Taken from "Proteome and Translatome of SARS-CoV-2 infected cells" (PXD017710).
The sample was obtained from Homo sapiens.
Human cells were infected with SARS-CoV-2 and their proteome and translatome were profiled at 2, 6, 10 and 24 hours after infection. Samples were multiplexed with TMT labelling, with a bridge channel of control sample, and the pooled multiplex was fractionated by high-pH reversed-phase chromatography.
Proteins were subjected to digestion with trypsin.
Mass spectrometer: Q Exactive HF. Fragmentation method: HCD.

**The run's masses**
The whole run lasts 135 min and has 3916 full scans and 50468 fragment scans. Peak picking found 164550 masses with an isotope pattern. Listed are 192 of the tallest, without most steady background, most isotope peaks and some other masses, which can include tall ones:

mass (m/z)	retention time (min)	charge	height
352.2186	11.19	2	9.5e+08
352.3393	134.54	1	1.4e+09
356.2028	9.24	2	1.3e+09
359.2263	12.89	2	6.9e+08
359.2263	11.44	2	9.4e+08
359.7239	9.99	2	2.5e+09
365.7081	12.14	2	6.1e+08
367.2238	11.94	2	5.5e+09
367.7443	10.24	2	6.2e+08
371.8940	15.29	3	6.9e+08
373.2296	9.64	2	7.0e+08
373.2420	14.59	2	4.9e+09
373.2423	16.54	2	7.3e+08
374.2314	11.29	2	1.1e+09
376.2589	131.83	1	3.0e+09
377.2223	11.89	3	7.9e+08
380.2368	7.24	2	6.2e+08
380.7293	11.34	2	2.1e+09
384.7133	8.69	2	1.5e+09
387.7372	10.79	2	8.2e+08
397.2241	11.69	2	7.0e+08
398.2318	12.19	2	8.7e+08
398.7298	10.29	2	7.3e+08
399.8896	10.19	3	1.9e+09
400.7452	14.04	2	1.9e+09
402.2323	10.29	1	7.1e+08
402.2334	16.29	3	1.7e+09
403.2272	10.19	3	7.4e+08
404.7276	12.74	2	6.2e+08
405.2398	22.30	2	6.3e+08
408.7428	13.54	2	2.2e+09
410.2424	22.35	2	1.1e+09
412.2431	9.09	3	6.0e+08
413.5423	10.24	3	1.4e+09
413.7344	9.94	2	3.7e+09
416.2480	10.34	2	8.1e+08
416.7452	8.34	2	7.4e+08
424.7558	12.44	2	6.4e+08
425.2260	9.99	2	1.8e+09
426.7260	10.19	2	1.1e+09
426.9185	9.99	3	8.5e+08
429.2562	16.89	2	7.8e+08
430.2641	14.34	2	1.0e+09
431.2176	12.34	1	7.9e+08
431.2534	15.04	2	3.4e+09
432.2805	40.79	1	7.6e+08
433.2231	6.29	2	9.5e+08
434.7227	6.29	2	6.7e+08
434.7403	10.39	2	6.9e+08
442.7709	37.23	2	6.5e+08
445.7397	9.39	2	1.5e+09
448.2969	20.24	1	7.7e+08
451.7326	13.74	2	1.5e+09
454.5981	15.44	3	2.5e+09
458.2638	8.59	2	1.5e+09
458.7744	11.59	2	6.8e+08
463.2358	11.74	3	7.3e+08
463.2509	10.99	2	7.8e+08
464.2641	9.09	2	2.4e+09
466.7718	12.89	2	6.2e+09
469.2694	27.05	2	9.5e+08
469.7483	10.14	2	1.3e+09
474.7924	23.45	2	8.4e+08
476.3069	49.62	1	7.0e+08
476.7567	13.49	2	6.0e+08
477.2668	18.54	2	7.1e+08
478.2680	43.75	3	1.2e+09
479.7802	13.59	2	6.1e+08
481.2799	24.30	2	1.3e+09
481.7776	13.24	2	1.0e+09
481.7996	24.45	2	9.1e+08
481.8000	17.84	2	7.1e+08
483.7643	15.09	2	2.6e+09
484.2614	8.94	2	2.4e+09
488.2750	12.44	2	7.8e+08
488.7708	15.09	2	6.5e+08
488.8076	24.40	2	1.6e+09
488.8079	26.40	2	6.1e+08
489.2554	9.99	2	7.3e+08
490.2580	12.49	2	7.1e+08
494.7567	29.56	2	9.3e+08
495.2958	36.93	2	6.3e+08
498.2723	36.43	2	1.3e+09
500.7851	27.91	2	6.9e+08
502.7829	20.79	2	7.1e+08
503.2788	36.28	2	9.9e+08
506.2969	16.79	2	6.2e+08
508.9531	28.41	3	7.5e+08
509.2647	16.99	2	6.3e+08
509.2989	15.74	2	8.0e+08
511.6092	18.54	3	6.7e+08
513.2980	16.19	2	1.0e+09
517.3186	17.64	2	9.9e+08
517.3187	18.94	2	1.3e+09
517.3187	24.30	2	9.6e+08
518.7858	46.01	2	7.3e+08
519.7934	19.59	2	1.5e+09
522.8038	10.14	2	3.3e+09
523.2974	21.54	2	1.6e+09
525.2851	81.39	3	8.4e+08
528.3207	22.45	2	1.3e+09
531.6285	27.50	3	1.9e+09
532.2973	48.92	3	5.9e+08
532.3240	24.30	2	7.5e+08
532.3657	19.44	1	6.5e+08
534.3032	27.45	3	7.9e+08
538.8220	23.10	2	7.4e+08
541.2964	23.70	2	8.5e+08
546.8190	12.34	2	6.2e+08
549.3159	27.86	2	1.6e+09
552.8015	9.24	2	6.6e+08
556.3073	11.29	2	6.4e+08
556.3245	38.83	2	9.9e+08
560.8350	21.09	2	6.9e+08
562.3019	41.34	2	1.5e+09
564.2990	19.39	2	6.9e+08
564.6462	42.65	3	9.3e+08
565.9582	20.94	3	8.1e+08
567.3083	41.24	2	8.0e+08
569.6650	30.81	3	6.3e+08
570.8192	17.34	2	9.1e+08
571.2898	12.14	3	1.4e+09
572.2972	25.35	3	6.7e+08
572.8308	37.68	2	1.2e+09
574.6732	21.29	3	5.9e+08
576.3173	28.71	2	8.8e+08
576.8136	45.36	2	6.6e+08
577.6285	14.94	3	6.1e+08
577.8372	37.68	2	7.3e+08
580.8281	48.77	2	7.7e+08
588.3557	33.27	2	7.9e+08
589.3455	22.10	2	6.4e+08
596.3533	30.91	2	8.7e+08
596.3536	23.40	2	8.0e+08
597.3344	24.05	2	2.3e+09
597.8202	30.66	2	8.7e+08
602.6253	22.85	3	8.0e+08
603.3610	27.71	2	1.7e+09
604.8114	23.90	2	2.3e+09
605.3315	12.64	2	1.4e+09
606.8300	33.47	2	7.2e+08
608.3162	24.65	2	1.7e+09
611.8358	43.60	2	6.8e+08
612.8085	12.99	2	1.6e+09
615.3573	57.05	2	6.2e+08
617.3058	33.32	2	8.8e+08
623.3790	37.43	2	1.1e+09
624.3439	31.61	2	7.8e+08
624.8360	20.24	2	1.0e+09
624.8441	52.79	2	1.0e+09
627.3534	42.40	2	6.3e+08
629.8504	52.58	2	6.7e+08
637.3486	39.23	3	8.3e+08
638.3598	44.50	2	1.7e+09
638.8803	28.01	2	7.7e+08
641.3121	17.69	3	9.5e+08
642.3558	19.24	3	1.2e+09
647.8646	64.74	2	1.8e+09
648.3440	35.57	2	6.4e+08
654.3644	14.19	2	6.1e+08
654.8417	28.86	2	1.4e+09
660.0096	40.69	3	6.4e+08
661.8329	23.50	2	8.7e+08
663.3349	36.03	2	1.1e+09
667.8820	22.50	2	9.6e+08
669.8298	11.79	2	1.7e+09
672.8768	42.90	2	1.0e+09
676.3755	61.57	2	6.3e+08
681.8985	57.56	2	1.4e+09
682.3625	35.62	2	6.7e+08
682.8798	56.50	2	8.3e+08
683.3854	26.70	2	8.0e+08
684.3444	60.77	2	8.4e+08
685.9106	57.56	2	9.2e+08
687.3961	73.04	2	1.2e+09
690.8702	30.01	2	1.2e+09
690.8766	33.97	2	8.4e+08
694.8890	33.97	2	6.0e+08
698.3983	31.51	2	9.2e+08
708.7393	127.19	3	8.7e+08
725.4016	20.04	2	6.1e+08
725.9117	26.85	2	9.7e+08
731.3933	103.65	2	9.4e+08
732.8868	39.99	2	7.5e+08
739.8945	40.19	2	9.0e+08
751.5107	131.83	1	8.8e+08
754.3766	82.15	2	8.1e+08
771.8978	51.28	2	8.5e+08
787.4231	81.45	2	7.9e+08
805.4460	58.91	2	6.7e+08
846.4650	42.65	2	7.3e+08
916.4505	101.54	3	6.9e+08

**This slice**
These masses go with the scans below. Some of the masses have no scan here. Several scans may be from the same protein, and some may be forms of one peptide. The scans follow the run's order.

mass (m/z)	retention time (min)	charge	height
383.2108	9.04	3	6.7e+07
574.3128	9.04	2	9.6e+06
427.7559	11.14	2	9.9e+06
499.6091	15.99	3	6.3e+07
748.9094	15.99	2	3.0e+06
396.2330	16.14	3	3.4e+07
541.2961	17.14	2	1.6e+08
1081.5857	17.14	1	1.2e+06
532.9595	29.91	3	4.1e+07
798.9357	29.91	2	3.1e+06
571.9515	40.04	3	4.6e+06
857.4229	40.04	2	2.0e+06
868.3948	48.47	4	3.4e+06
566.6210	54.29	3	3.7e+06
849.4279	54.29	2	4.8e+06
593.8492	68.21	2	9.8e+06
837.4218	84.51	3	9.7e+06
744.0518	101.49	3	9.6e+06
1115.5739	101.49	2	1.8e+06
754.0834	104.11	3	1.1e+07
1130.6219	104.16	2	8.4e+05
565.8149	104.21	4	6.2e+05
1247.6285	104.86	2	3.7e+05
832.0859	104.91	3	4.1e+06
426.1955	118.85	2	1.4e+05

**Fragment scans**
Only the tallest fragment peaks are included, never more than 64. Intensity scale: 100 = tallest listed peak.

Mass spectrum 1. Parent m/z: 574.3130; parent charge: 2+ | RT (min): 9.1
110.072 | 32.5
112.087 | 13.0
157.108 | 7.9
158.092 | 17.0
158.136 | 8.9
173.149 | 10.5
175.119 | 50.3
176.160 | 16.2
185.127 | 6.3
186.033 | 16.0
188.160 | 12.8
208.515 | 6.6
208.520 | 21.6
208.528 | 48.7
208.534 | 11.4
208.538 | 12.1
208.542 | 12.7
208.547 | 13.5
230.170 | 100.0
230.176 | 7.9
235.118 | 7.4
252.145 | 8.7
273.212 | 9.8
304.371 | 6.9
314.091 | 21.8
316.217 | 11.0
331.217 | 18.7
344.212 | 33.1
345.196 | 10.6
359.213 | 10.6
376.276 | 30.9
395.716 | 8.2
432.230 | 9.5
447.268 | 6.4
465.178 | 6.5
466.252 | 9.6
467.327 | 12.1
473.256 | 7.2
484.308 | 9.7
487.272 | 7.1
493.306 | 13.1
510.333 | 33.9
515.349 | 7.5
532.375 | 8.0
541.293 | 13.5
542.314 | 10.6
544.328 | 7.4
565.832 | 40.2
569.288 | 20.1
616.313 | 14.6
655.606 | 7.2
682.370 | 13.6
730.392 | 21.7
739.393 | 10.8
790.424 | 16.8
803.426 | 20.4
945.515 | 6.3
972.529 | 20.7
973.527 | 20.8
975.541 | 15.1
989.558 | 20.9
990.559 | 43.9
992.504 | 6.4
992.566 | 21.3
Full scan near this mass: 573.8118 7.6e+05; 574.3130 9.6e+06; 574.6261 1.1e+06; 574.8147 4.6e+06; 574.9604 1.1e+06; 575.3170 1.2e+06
Peptide: [TMT6plex]-DSHLGPHR 98%
Fragment ions:
ion	m/z
y1	175.12
y4	466.25
y7	803.43
b1	345.20
b2	432.23
b3	569.29
b4	682.37
b5	739.39
y1-H2O	157.11
y1-NH3	158.09
a3	541.29
imm(H)	110.07
imm(R-NH3)	112.09
intact tag	230.17

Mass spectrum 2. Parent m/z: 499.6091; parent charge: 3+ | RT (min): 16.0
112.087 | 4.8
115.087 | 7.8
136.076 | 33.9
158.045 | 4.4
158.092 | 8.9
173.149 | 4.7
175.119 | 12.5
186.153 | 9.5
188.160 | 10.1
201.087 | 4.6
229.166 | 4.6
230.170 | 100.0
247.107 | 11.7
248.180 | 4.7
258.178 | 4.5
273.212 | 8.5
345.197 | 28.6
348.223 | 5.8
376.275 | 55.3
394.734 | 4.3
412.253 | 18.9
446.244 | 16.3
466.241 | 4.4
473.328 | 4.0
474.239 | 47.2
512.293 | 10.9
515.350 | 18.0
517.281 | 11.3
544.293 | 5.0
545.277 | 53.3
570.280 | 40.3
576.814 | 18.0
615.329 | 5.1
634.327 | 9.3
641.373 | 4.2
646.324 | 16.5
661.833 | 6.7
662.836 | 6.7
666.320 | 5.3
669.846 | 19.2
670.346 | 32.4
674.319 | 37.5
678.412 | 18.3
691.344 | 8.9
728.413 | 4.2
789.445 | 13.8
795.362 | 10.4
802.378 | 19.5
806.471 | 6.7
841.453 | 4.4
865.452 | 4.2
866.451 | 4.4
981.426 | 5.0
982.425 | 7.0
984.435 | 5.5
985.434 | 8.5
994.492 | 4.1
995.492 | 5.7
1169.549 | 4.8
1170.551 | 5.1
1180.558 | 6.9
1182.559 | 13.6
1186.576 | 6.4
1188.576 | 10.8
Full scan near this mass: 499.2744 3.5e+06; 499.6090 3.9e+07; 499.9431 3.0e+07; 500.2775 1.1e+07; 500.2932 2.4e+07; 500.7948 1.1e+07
Peptide: [TMT6plex]-DEAEQYRK[TMT6plex] 99%
Fragment ions:
ion	m/z
y1	376.28
y3^2+	348.22
y4^2+	412.25
y6^2+	512.29
y7^2+	576.81
b1	345.20
b2	474.24
b3	545.28
b4	674.32
b5	802.38
y2-NH3	515.35
y2-NH3^2+	258.18
y3-NH3	678.41
y4-NH3	806.47
a2	446.24
a3	517.28
a4	646.32
EA internal	201.09
imm(R-NH3)	112.09
imm(Y)	136.08
intact tag	230.17

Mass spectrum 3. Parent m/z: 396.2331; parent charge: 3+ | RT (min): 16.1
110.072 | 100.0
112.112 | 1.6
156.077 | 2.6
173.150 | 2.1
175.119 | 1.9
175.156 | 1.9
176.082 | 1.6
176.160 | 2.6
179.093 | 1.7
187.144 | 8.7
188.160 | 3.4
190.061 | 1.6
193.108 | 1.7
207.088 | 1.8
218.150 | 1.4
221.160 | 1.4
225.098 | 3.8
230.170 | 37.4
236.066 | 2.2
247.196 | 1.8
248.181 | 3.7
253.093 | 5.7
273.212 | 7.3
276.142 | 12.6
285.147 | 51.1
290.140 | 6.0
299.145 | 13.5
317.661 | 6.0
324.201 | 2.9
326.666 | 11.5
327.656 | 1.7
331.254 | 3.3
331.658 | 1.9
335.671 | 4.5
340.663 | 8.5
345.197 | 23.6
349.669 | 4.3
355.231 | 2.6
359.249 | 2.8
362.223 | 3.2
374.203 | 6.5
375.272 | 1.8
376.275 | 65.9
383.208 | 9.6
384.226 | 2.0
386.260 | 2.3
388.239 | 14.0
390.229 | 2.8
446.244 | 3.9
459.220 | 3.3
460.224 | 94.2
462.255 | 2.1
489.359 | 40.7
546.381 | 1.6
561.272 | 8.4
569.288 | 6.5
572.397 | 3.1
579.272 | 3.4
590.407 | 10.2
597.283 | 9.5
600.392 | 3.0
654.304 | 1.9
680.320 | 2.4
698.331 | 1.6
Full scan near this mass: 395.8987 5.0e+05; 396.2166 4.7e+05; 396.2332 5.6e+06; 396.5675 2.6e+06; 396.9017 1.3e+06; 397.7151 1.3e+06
Peptide: [Acetyl]-STAAVPELK[TMT6plex] 75%
Fragment ions:
ion	m/z
y1	376.28
y2	489.36
b6	569.29
b7	698.33
y1-NH3	359.25
y3-H2O	600.39
b7-H2O	680.32
p-H2O^3+	390.23
intact tag	230.17

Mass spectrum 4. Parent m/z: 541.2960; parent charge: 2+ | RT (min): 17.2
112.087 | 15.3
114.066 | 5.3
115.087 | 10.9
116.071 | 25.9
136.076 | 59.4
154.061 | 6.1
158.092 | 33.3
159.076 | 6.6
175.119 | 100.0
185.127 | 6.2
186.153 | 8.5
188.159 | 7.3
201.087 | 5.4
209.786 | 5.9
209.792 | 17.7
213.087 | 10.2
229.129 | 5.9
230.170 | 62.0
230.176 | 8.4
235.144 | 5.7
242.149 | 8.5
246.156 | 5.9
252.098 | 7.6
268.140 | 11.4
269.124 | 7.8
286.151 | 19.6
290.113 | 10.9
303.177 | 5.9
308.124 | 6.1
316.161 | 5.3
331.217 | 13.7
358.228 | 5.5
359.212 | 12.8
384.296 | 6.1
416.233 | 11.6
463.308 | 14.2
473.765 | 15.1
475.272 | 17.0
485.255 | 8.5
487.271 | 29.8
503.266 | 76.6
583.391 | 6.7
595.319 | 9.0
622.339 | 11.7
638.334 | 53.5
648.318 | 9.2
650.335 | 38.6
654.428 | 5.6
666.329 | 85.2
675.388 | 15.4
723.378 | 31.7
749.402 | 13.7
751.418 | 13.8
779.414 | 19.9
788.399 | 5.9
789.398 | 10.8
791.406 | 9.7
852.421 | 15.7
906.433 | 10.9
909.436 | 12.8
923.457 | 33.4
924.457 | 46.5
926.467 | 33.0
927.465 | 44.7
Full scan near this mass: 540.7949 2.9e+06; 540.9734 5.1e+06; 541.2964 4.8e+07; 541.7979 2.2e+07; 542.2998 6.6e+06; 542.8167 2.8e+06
Peptide: [TMT6plex]-GAEYVSAR 85%
Fragment ions:
ion	m/z
y1	175.12
y2	246.16
y5	595.32
b2	358.23
b3	487.27
b4	650.34
b5	749.40
y1-NH3	158.09
y2-NH3	229.13
y3-NH3	316.16
a4	622.34
imm(R-NH3)	112.09
imm(Y)	136.08
intact tag	230.17
Apparently also in the isolation window: [TMT6plex]-EGSYIQR/2 at m/z 541.30, with y2 303.18, b2 416.23, b3 503.27, b4 666.33, y6 723.38, b5 779.41

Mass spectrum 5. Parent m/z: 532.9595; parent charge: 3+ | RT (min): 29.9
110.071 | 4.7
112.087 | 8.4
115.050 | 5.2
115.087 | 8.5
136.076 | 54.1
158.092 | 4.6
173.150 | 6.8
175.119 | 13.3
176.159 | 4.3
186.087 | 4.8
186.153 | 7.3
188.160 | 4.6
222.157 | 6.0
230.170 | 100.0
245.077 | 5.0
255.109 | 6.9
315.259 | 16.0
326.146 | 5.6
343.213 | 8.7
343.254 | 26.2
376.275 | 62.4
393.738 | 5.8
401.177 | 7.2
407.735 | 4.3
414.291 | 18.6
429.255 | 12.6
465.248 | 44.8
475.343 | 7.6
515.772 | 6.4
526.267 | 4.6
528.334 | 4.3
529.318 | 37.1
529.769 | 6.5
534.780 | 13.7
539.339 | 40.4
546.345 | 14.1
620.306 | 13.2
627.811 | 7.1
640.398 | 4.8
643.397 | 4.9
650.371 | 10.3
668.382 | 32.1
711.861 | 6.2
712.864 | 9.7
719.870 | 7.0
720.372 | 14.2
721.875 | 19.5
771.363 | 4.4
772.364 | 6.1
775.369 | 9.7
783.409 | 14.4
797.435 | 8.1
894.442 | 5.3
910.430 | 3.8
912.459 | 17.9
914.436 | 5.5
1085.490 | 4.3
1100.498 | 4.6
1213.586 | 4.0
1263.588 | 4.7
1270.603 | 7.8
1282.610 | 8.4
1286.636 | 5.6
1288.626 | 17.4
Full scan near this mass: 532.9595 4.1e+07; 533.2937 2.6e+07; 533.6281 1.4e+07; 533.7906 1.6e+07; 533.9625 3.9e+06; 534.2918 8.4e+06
Peptide: [TMT6plex]-IADREDEYK[TMT6plex] 99%
Fragment ions:
ion	m/z
y1	376.28
y2	539.34
y3	668.38
y4	783.41
y5	912.46
y6^2+	534.78
y8^2+	627.81
b1	343.25
b2	414.29
b3	529.32
b4^2+	343.21
b5^2+	407.74
b6^2+	465.25
b7^2+	529.77
y3-H2O	650.37
y5-H2O	894.44
y6-NH3^2+	526.27
b5-NH3	797.44
a1	315.26
ED internal	245.08
DRE internal	401.18
imm(R-NH3)	112.09
imm(Y)	136.08
intact tag	230.17

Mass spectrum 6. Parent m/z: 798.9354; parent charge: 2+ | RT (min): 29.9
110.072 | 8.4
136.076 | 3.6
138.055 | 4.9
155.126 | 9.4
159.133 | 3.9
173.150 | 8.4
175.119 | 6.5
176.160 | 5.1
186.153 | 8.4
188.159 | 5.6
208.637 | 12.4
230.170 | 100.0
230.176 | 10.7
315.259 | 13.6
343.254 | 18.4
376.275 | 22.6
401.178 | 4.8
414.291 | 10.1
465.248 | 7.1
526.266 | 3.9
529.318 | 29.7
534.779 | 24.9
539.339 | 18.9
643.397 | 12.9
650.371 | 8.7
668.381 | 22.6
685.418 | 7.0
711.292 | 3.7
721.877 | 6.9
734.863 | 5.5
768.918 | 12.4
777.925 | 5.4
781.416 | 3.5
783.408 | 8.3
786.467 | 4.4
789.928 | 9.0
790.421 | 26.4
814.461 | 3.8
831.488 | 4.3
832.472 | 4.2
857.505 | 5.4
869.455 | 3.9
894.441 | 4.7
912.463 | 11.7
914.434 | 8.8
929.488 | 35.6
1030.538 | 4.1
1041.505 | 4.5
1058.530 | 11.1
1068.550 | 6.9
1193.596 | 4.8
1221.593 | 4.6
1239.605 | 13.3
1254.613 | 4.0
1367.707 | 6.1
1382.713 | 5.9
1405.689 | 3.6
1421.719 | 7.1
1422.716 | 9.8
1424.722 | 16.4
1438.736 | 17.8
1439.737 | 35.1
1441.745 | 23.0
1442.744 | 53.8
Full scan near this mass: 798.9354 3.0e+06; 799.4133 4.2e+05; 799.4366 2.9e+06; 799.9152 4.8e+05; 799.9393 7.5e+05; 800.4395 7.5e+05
Same neutral mass as scan 5, in a different charge state and at about the same time. Shared peaks include scan 5's b2, b3, b6^2+, y1, y2, y3, y4 and y6^2+.
Peptide: [TMT6plex]-IADREDEYK[TMT6plex] 99%
Fragment ions:
ion	m/z
y1	376.28
y2	539.34
y3	668.38
y4	783.41
y6	1068.55
y6^2+	534.78
y8	1254.61
b1	343.25
b2	414.29
b3	529.32
b4	685.42
b5	814.46
b6	929.49
b6^2+	465.25
b7	1058.53
b8	1221.59
y3-H2O	650.37
y5-H2O	894.44
y6-NH3^2+	526.27
b7-NH3	1041.51
a1	315.26
a5	786.47
a7	1030.54
a8	1193.60
p-H2O^2+	789.93
p-NH3^2+	790.42
DRE internal	401.18
imm(Y)	136.08
intact tag	230.17

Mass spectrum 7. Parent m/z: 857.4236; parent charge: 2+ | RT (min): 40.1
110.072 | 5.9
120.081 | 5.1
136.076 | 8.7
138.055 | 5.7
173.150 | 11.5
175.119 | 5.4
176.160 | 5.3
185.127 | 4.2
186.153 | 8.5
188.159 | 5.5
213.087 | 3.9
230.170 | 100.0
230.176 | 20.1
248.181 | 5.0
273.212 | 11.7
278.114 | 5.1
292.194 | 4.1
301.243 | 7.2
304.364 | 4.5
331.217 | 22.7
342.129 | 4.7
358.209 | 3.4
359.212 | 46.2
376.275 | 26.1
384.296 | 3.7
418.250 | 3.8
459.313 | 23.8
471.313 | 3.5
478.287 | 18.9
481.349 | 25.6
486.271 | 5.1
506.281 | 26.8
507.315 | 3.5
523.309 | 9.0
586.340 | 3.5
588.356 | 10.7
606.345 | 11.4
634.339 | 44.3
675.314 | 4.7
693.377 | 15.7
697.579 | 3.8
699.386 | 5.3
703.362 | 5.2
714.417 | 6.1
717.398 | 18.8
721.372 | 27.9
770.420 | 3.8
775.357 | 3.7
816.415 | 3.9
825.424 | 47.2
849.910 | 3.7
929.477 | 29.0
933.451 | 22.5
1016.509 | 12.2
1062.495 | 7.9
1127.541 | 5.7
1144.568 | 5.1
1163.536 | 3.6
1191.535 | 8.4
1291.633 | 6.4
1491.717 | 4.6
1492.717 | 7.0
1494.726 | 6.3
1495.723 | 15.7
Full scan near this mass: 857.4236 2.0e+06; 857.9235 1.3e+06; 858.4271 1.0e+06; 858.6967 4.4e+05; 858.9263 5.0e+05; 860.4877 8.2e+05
Peptide: [TMT6plex]-EFQSPDEEM[Oxidation]K[TMT6plex] 99%
Fragment ions:
ion	m/z
y1	376.28
y2	523.31
b1	359.21
b2	506.28
b3	634.34
b4	721.37
b6	933.45
b7	1062.50
b8	1191.54
y2-CH4SO	459.31
y3-CH4SO	588.36
y4-CH4SO	717.40
y6-CH4SO	929.48
y7-CH4SO	1016.51
y8-CH4SO	1144.57
y9-CH4SO	1291.63
b4-H2O	703.36
a1	331.22
a2	478.29
a3	606.35
a4	693.38
a8	1163.54
p-CH4SO^2+	825.42
PDE internal	342.13
imm(F)	120.08
intact tag	230.17

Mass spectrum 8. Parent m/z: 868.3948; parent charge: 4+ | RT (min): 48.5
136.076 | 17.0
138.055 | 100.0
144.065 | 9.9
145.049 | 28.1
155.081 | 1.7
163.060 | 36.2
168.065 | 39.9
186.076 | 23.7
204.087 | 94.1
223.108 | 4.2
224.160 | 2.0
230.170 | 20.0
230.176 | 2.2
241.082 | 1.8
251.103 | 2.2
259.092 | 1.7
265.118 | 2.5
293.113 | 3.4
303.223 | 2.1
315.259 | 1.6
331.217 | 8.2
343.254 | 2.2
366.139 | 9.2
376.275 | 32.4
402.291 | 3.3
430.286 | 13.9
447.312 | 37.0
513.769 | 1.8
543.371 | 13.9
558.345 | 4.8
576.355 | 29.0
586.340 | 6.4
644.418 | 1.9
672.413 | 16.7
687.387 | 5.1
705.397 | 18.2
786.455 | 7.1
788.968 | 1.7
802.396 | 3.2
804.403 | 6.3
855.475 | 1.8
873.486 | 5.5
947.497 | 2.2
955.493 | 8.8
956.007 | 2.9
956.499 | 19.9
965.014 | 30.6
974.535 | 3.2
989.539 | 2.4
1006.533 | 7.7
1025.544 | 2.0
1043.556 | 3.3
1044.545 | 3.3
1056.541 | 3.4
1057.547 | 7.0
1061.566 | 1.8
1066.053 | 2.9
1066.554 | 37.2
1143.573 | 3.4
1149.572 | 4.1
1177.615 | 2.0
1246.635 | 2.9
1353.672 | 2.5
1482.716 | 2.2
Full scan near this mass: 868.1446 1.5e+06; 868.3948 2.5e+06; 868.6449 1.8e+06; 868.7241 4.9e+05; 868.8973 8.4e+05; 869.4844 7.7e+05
Peptide: [TMT6plex]-TVLEN[Glycan:HexNAc2Hex7]STSYEEAK[TMT6plex] isolated at M+1 90%
Fragment ions:
ion	m/z
y1	376.28
y2	447.31
y2^2+	224.16
y3	576.36
y4	705.40
y6	955.49
y7	1056.54
y8	1143.57
b1	331.22
b2	430.29
b3	543.37
b4	672.41
b5	786.46
b6	873.49
b7	974.54
b8	1061.57
b10	1353.67
b11	1482.72
y3-H2O	558.35
y4-H2O	687.39
b6-H2O	855.48
b8-H2O	1043.56
b8-NH3	1044.55
a1	303.22
a2	402.29
a4	644.42
ox HexNAc fragment	138.06
ox HexNAc fragment	144.07
ox HexNAc-2H2O	168.07
ox HexNAc-H2O	186.08
ox HexNAc	204.09
ox HexHexNAc	366.14
Y0^2+	965.01
Y1^2+	1066.55
SY-CO internal	223.11
EE-H2O internal	241.08
SY internal	251.10
EE internal	259.09
YE-CO internal	265.12
YE internal	293.11
imm(Y)	136.08
intact tag	230.17
y6 isotope	956.50
y7 isotope	1057.55

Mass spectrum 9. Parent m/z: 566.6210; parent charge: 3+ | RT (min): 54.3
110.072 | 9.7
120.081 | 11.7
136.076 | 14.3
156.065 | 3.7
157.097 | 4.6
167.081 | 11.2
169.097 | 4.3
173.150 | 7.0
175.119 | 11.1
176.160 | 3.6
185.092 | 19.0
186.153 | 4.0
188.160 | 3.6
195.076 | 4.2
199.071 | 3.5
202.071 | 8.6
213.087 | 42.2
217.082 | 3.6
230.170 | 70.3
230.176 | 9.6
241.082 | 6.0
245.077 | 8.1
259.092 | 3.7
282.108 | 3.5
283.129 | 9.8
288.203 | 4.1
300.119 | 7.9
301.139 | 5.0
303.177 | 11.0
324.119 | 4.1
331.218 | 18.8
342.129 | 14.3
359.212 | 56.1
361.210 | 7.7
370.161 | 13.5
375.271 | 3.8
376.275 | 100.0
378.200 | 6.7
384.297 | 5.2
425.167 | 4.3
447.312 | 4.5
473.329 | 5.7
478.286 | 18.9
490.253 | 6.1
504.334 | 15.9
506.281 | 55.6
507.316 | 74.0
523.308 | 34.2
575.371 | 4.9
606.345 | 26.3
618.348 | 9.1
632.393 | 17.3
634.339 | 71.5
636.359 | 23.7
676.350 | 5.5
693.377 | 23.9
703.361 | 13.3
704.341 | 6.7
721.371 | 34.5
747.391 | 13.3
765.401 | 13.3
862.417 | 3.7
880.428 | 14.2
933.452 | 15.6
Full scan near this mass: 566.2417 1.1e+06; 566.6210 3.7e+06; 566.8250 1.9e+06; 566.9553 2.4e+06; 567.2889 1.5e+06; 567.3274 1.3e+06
Against scan 7, the neutral mass is about 15.99 Da lighter. The peaks in common include that scan's b1, b2, b3, b4, b6 and y1. Moved by the same mass: scan 7's y2 to 507.32.
Peptide: [TMT6plex]-EFQSPDEEMK[TMT6plex] 99%
Fragment ions:
ion	m/z
y1	376.28
y2	507.32
y3	636.36
y4	765.40
y5	880.43
b1	359.21
b2	506.28
b3	634.34
b4	721.37
b6	933.45
y3-H2O	618.35
y4-H2O	747.39
y5-H2O	862.42
b4-H2O	703.36
b4-NH3	704.34
a1	331.22
a2	478.29
a3	606.35
a4	693.38
SP-CO internal	157.10
SP-H2O internal	167.08
SP internal	185.09
PD internal	213.09
DE-CO internal	217.08
EE-H2O internal	241.08
DE internal	245.08
EE internal	259.09
SPD-H2O internal	282.11
SPD internal	300.12
PDE-H2O internal	324.12
PDE internal	342.13
imm(F)	120.08
intact tag	230.17

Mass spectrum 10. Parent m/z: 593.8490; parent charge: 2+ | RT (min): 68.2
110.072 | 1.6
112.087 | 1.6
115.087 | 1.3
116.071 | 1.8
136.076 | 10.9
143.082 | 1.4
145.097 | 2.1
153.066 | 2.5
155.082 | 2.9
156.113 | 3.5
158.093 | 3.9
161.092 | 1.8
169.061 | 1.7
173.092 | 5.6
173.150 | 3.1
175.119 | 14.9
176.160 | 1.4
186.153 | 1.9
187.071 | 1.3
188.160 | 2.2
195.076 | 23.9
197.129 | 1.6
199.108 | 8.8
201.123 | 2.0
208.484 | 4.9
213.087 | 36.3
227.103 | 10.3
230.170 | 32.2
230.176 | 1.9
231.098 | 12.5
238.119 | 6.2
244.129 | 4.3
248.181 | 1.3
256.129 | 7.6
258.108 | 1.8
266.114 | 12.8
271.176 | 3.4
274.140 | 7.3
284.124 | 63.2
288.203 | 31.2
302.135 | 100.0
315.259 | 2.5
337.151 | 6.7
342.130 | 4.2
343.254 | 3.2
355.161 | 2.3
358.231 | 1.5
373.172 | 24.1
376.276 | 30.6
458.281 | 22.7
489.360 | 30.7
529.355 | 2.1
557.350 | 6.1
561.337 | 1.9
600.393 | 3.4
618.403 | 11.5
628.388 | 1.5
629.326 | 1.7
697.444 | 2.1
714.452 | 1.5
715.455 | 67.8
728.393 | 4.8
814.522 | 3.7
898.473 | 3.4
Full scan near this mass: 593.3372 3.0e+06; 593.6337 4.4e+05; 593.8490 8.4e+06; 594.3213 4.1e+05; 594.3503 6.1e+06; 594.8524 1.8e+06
Peptide: [Acetyl]-STAAVPELK[TMT6plex] 99%
Fragment ions:
ion	m/z
y1	376.28
y2	489.36
y3	618.40
y4	715.46
y4^2+	358.23
y5	814.52
b2	231.10
b3	302.14
b4	373.17
y3-H2O	600.39
y4-H2O	697.44
b2-H2O	213.09
b3-H2O	284.12
b4-H2O	355.16
a3	274.14
AA-CO internal	115.09
AA internal	143.08
TA-CO internal	145.10
TA-H2O internal	155.08
TA internal	173.09
VP internal	197.13
PE-CO internal	199.11
PE internal	227.10
TAA internal	244.13
intact tag	230.17

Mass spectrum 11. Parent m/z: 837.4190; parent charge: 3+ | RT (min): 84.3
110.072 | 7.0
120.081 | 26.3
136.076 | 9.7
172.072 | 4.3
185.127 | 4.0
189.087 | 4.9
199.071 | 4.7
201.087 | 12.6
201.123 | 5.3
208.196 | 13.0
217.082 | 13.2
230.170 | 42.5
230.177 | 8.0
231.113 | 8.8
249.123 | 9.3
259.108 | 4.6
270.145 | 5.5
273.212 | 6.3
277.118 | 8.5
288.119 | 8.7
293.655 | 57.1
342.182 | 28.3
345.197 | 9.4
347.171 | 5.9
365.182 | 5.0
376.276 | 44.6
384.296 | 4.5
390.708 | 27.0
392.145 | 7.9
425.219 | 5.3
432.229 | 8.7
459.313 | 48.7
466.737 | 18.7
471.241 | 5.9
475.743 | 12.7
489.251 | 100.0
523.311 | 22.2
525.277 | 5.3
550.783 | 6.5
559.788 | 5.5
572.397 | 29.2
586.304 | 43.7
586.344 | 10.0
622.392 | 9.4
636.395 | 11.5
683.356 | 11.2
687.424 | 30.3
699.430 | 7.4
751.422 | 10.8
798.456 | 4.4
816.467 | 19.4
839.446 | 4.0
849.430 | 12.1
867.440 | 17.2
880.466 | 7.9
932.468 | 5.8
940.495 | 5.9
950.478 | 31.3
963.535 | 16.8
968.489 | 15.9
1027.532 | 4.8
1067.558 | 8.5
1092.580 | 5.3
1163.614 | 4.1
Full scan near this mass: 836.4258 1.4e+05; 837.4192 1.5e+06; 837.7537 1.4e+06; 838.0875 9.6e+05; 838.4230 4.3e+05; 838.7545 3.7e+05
Peptide: [TMT6plex]-DSGPPPSTVSEAEFEDIM[Oxidation]K[TMT6plex] 99%
Fragment ions:
ion	m/z
y1	376.28
y2	523.31
y3	636.40
y4	751.42
y5	880.47
y6	1027.53
b1	345.20
b2	432.23
b3	489.25
b4	586.30
b5	683.36
b7	867.44
b8	968.49
b9	1067.56
y2-CH4SO	459.31
y3-CH4SO	572.40
y4-CH4SO	687.42
y5-CH4SO	816.47
y6-CH4SO	963.54
y7-CH4SO	1092.58
y8-CH4SO	1163.61
b3-H2O	471.24
b7-H2O	849.43
b8-H2O	950.48
a7	839.45
a8	940.50
ST internal	189.09
SE-H2O internal	199.07
EA internal	201.09
TV internal	201.12
SE internal	217.08
EF-CO internal	249.12
EF-H2O internal	259.11
EF internal	277.12
SEA internal	288.12
FED internal	392.15
imm(F)	120.08
intact tag	230.17

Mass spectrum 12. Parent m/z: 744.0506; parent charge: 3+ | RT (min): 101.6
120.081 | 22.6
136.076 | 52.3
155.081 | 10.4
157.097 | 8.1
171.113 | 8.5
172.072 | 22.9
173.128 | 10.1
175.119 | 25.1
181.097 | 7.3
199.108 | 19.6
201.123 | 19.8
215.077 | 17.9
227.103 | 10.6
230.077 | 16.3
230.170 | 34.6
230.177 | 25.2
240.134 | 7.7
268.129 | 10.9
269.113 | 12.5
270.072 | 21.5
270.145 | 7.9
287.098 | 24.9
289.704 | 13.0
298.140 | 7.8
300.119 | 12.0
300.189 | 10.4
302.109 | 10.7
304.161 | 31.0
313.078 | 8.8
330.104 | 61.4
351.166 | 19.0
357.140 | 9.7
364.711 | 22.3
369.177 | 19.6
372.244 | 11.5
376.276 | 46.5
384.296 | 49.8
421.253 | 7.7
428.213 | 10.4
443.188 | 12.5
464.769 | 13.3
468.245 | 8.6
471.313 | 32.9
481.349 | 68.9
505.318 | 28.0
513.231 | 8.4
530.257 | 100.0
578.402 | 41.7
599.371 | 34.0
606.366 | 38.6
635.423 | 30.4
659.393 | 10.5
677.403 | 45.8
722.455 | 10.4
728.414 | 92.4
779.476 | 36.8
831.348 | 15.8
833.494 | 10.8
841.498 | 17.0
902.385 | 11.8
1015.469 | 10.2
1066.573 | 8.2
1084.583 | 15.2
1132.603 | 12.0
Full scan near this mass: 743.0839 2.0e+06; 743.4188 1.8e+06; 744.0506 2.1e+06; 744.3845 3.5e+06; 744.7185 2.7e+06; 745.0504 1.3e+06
Peptide: [TMT6plex]-AAVQELSSSILAGEDPEER 99%
Fragment ions:
ion	m/z
y1	175.12
y2	304.16
y4	530.26
y7	831.35
y8	902.39
y9	1015.47
b2	372.24
b3	471.31
b4	599.37
b5	728.41
b6	841.50
y4-NH3	513.23
b9-H2O	1084.58
AVQE internal	428.21
intact tag	230.17

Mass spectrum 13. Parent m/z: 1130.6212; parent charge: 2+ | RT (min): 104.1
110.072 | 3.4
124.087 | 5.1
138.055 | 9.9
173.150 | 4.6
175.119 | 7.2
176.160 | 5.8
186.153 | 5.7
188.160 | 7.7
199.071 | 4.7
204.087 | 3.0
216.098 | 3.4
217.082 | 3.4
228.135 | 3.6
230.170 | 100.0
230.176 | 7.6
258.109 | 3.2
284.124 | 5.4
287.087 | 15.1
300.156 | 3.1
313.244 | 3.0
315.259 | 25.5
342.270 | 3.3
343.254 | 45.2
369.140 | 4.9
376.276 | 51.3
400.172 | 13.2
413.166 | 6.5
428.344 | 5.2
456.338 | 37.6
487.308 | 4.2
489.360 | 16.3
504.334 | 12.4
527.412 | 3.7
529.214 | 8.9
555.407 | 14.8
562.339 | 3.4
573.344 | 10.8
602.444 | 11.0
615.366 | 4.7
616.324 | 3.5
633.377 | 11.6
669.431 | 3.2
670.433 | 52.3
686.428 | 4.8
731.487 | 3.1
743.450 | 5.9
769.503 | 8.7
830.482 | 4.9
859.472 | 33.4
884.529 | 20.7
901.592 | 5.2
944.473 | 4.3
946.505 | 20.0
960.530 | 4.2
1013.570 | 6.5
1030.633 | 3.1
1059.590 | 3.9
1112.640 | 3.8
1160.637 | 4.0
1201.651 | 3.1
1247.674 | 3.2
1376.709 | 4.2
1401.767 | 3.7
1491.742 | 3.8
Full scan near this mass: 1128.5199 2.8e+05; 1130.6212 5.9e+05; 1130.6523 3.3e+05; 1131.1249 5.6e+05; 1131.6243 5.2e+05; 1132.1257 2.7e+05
Peptide: [TMT6plex]-LLVDVDESTLSPEEQK[TMT6plex] 99%
Fragment ions:
ion	m/z
y1	376.28
y2	504.33
y3	633.38
y5	859.47
y6	946.51
y7	1059.59
y8	1160.64
y9	1247.67
y10	1376.71
y11	1491.74
b1	343.25
b2	456.34
b3	555.41
b4	670.43
b5	769.50
b6	884.53
b7	1013.57
b9	1201.65
b11	1401.77
y2-NH3	487.31
y3-H2O	615.37
a1	315.26
a2	428.34
a3	527.41
ES-H2O internal	199.07
ES internal	217.08
EQ internal	258.11
intact tag	230.17

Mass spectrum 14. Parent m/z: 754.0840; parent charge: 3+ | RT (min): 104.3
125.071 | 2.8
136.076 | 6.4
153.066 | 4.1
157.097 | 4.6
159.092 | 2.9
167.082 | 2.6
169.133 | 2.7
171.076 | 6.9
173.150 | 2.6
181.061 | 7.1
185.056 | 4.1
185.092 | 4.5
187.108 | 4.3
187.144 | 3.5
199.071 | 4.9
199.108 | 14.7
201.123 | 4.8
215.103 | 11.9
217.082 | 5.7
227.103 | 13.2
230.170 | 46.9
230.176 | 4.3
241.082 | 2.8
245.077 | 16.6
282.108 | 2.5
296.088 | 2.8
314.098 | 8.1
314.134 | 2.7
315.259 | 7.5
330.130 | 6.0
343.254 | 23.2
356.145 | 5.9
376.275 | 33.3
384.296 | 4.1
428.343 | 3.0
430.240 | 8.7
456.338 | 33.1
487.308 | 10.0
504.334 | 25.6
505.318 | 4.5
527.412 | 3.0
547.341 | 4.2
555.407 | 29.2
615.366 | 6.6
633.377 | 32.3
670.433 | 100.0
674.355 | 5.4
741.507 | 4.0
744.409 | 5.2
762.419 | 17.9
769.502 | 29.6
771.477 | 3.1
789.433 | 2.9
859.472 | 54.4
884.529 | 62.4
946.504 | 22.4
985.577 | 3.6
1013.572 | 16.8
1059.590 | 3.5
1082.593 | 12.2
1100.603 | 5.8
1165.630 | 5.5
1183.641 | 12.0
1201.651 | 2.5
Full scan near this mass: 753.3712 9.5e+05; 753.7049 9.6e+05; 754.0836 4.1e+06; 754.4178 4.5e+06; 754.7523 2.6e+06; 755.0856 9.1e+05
Same neutral mass as scan 13, at another charge and at about the same time. Recurring here: scan 13's b7, b9, y1, y2, y3, y5, y6 and y7.
Peptide: [TMT6plex]-LLVDVDESTLSPEEQK[TMT6plex] 99%
Fragment ions:
ion	m/z
y1	376.28
y2	504.33
y3	633.38
y4	762.42
y5	859.47
y5^2+	430.24
y6	946.50
y7	1059.59
b1	343.25
b2	456.34
b3	555.41
b4	670.43
b5	769.50
b6	884.53
b7	1013.57
b8	1100.60
b9	1201.65
y2-NH3	487.31
y3-H2O	615.37
y4-H2O	744.41
b8-H2O	1082.59
b9-H2O	1183.64
a1	315.26
a2	428.34
a3	527.41
a5	741.51
a7	985.58
SP-CO internal	157.10
SP-H2O internal	167.08
SP internal	185.09
VD-CO internal	187.11
ES-H2O internal	199.07
PE-CO internal	199.11
LS internal	201.12
VD internal	215.10
ES internal	217.08
PE internal	227.10
DE internal	245.08
SPE internal	314.13
DVD internal	330.13
PEE internal	356.15
intact tag	230.17

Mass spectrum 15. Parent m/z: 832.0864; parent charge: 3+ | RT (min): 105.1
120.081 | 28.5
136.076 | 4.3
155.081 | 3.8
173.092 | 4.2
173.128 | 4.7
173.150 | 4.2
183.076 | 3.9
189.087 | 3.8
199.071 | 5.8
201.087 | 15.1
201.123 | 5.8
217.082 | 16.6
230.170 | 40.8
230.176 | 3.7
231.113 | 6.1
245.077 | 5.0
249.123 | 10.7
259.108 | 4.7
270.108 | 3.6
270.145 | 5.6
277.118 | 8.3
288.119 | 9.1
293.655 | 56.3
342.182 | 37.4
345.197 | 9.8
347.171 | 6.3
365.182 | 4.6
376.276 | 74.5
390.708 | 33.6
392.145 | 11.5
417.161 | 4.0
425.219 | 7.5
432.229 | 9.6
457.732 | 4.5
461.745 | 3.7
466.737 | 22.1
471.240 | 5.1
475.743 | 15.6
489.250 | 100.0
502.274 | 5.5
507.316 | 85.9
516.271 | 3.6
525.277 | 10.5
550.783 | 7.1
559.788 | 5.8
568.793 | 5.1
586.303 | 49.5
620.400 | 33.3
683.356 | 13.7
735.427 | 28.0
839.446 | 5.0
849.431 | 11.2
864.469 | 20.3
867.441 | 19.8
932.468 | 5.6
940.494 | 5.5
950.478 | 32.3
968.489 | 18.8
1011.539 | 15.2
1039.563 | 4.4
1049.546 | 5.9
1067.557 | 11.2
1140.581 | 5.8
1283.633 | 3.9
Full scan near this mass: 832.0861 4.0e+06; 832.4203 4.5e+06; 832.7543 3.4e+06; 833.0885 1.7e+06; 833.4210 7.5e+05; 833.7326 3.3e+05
Compared with scan 11, the neutral mass is about 16.00 Da lighter. The peaks in common include that scan's b2, b3, b4, b5, b7, b8, b9 and y1. Shifted by that mass: scan 11's y2 to 507.32, y3 to 620.40, y4 to 735.43, y5 to 864.47, y6 to 1011.54.
Peptide: [TMT6plex]-DSGPPPSTVSEAEFEDIMK[TMT6plex] 99%
Fragment ions:
ion	m/z
y1	376.28
y2	507.32
y3	620.40
y4	735.43
y5	864.47
y6	1011.54
y7	1140.58
b1	345.20
b2	432.23
b3	489.25
b4	586.30
b5	683.36
b7	867.44
b8	968.49
b9	1067.56
b11	1283.63
b3-H2O	471.24
b7-H2O	849.43
b8-H2O	950.48
b9-H2O	1049.55
a7	839.45
a8	940.49
a9	1039.56
GP internal	155.08
EA-CO internal	173.09
TV-CO internal	173.13
EA-H2O internal	183.08
ST internal	189.09
SE-H2O internal	199.07
EA internal	201.09
TV internal	201.12
SE internal	217.08
ED internal	245.08
EF-CO internal	249.12
EF-H2O internal	259.11
SEA-H2O internal	270.11
EF internal	277.12
SEA internal	288.12
FED internal	392.15
SEAE internal	417.16
imm(F)	120.08
intact tag	230.17

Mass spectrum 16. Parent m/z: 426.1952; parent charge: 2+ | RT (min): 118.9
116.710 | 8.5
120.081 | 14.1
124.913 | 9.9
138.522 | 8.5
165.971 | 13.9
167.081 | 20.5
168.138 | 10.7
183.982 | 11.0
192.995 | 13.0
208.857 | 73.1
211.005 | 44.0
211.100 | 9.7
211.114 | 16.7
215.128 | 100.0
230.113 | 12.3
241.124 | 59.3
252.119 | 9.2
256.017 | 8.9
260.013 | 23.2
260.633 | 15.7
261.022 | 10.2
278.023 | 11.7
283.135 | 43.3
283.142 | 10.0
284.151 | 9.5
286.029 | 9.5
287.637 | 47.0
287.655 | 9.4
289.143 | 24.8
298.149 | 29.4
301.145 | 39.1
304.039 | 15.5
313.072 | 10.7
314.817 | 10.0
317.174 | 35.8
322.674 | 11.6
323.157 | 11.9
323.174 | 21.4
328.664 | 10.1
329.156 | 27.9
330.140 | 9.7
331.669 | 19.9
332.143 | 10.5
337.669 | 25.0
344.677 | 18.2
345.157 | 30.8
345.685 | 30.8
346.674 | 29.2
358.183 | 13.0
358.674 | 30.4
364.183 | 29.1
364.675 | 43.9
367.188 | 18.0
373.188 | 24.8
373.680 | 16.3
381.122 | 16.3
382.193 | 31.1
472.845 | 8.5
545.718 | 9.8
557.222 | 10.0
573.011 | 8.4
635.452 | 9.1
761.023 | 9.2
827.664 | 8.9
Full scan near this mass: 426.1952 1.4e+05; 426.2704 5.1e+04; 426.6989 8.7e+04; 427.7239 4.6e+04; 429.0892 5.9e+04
Peptide: not identified

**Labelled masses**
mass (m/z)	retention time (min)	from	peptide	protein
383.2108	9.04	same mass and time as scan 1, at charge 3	[TMT6plex]-DSHLGPHR	PSEN1
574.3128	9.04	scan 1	[TMT6plex]-DSHLGPHR	PSEN1
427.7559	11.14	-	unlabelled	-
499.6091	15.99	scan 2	[TMT6plex]-DEAEQYRK[TMT6plex]	SF3B1
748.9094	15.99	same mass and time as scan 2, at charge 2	[TMT6plex]-DEAEQYRK[TMT6plex]	SF3B1
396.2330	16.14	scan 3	[Acetyl]-STAAVPELK[TMT6plex] (uncertain)	NUDT16L1, if the peptide is right
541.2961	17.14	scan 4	[TMT6plex]-GAEYVSAR	SF3B1
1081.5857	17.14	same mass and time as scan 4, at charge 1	[TMT6plex]-GAEYVSAR	SF3B1
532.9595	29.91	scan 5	[TMT6plex]-IADREDEYK[TMT6plex]	SF3B1
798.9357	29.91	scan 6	[TMT6plex]-IADREDEYK[TMT6plex]	SF3B1
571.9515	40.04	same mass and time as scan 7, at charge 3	[TMT6plex]-EFQSPDEEM[Oxidation]K[TMT6plex]	SF3B1
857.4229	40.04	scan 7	[TMT6plex]-EFQSPDEEM[Oxidation]K[TMT6plex]	SF3B1
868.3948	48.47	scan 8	[TMT6plex]-TVLEN[Glycan:HexNAc2Hex7]STSYEEAK[TMT6plex] isolated at M+1	ASAH1
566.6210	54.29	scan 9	[TMT6plex]-EFQSPDEEMK[TMT6plex]	SF3B1
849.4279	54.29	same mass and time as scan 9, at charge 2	[TMT6plex]-EFQSPDEEMK[TMT6plex]	SF3B1
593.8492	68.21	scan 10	[Acetyl]-STAAVPELK[TMT6plex]	NUDT16L1
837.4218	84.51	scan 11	[TMT6plex]-DSGPPPSTVSEAEFEDIM[Oxidation]K[TMT6plex]	CPSF7
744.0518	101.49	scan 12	[TMT6plex]-AAVQELSSSILAGEDPEER	PSEN1
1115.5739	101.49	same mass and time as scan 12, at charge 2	[TMT6plex]-AAVQELSSSILAGEDPEER	PSEN1
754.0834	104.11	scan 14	[TMT6plex]-LLVDVDESTLSPEEQK[TMT6plex]	SF3B1
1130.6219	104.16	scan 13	[TMT6plex]-LLVDVDESTLSPEEQK[TMT6plex]	SF3B1
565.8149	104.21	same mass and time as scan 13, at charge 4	[TMT6plex]-LLVDVDESTLSPEEQK[TMT6plex]	SF3B1
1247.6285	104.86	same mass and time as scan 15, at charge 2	[TMT6plex]-DSGPPPSTVSEAEFEDIMK[TMT6plex]	CPSF7
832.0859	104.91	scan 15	[TMT6plex]-DSGPPPSTVSEAEFEDIMK[TMT6plex]	CPSF7
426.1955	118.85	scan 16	unlabelled	-

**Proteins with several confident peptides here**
- Scans 1 and 12: 2 peptides of Presenilin-1 (PSEN1, P49768). These scans cover residues 345-352 and 359-377 of its 467 residues.
- Scans 2, 4, 5, 6, 7, 9, 13 and 14: 5 peptides of Splicing factor 3B subunit 1 (SF3B1, O75533). These scans cover residues 112-120, 478-493, 776-785, 859-866 and 1046-1053 of its 1304 residues.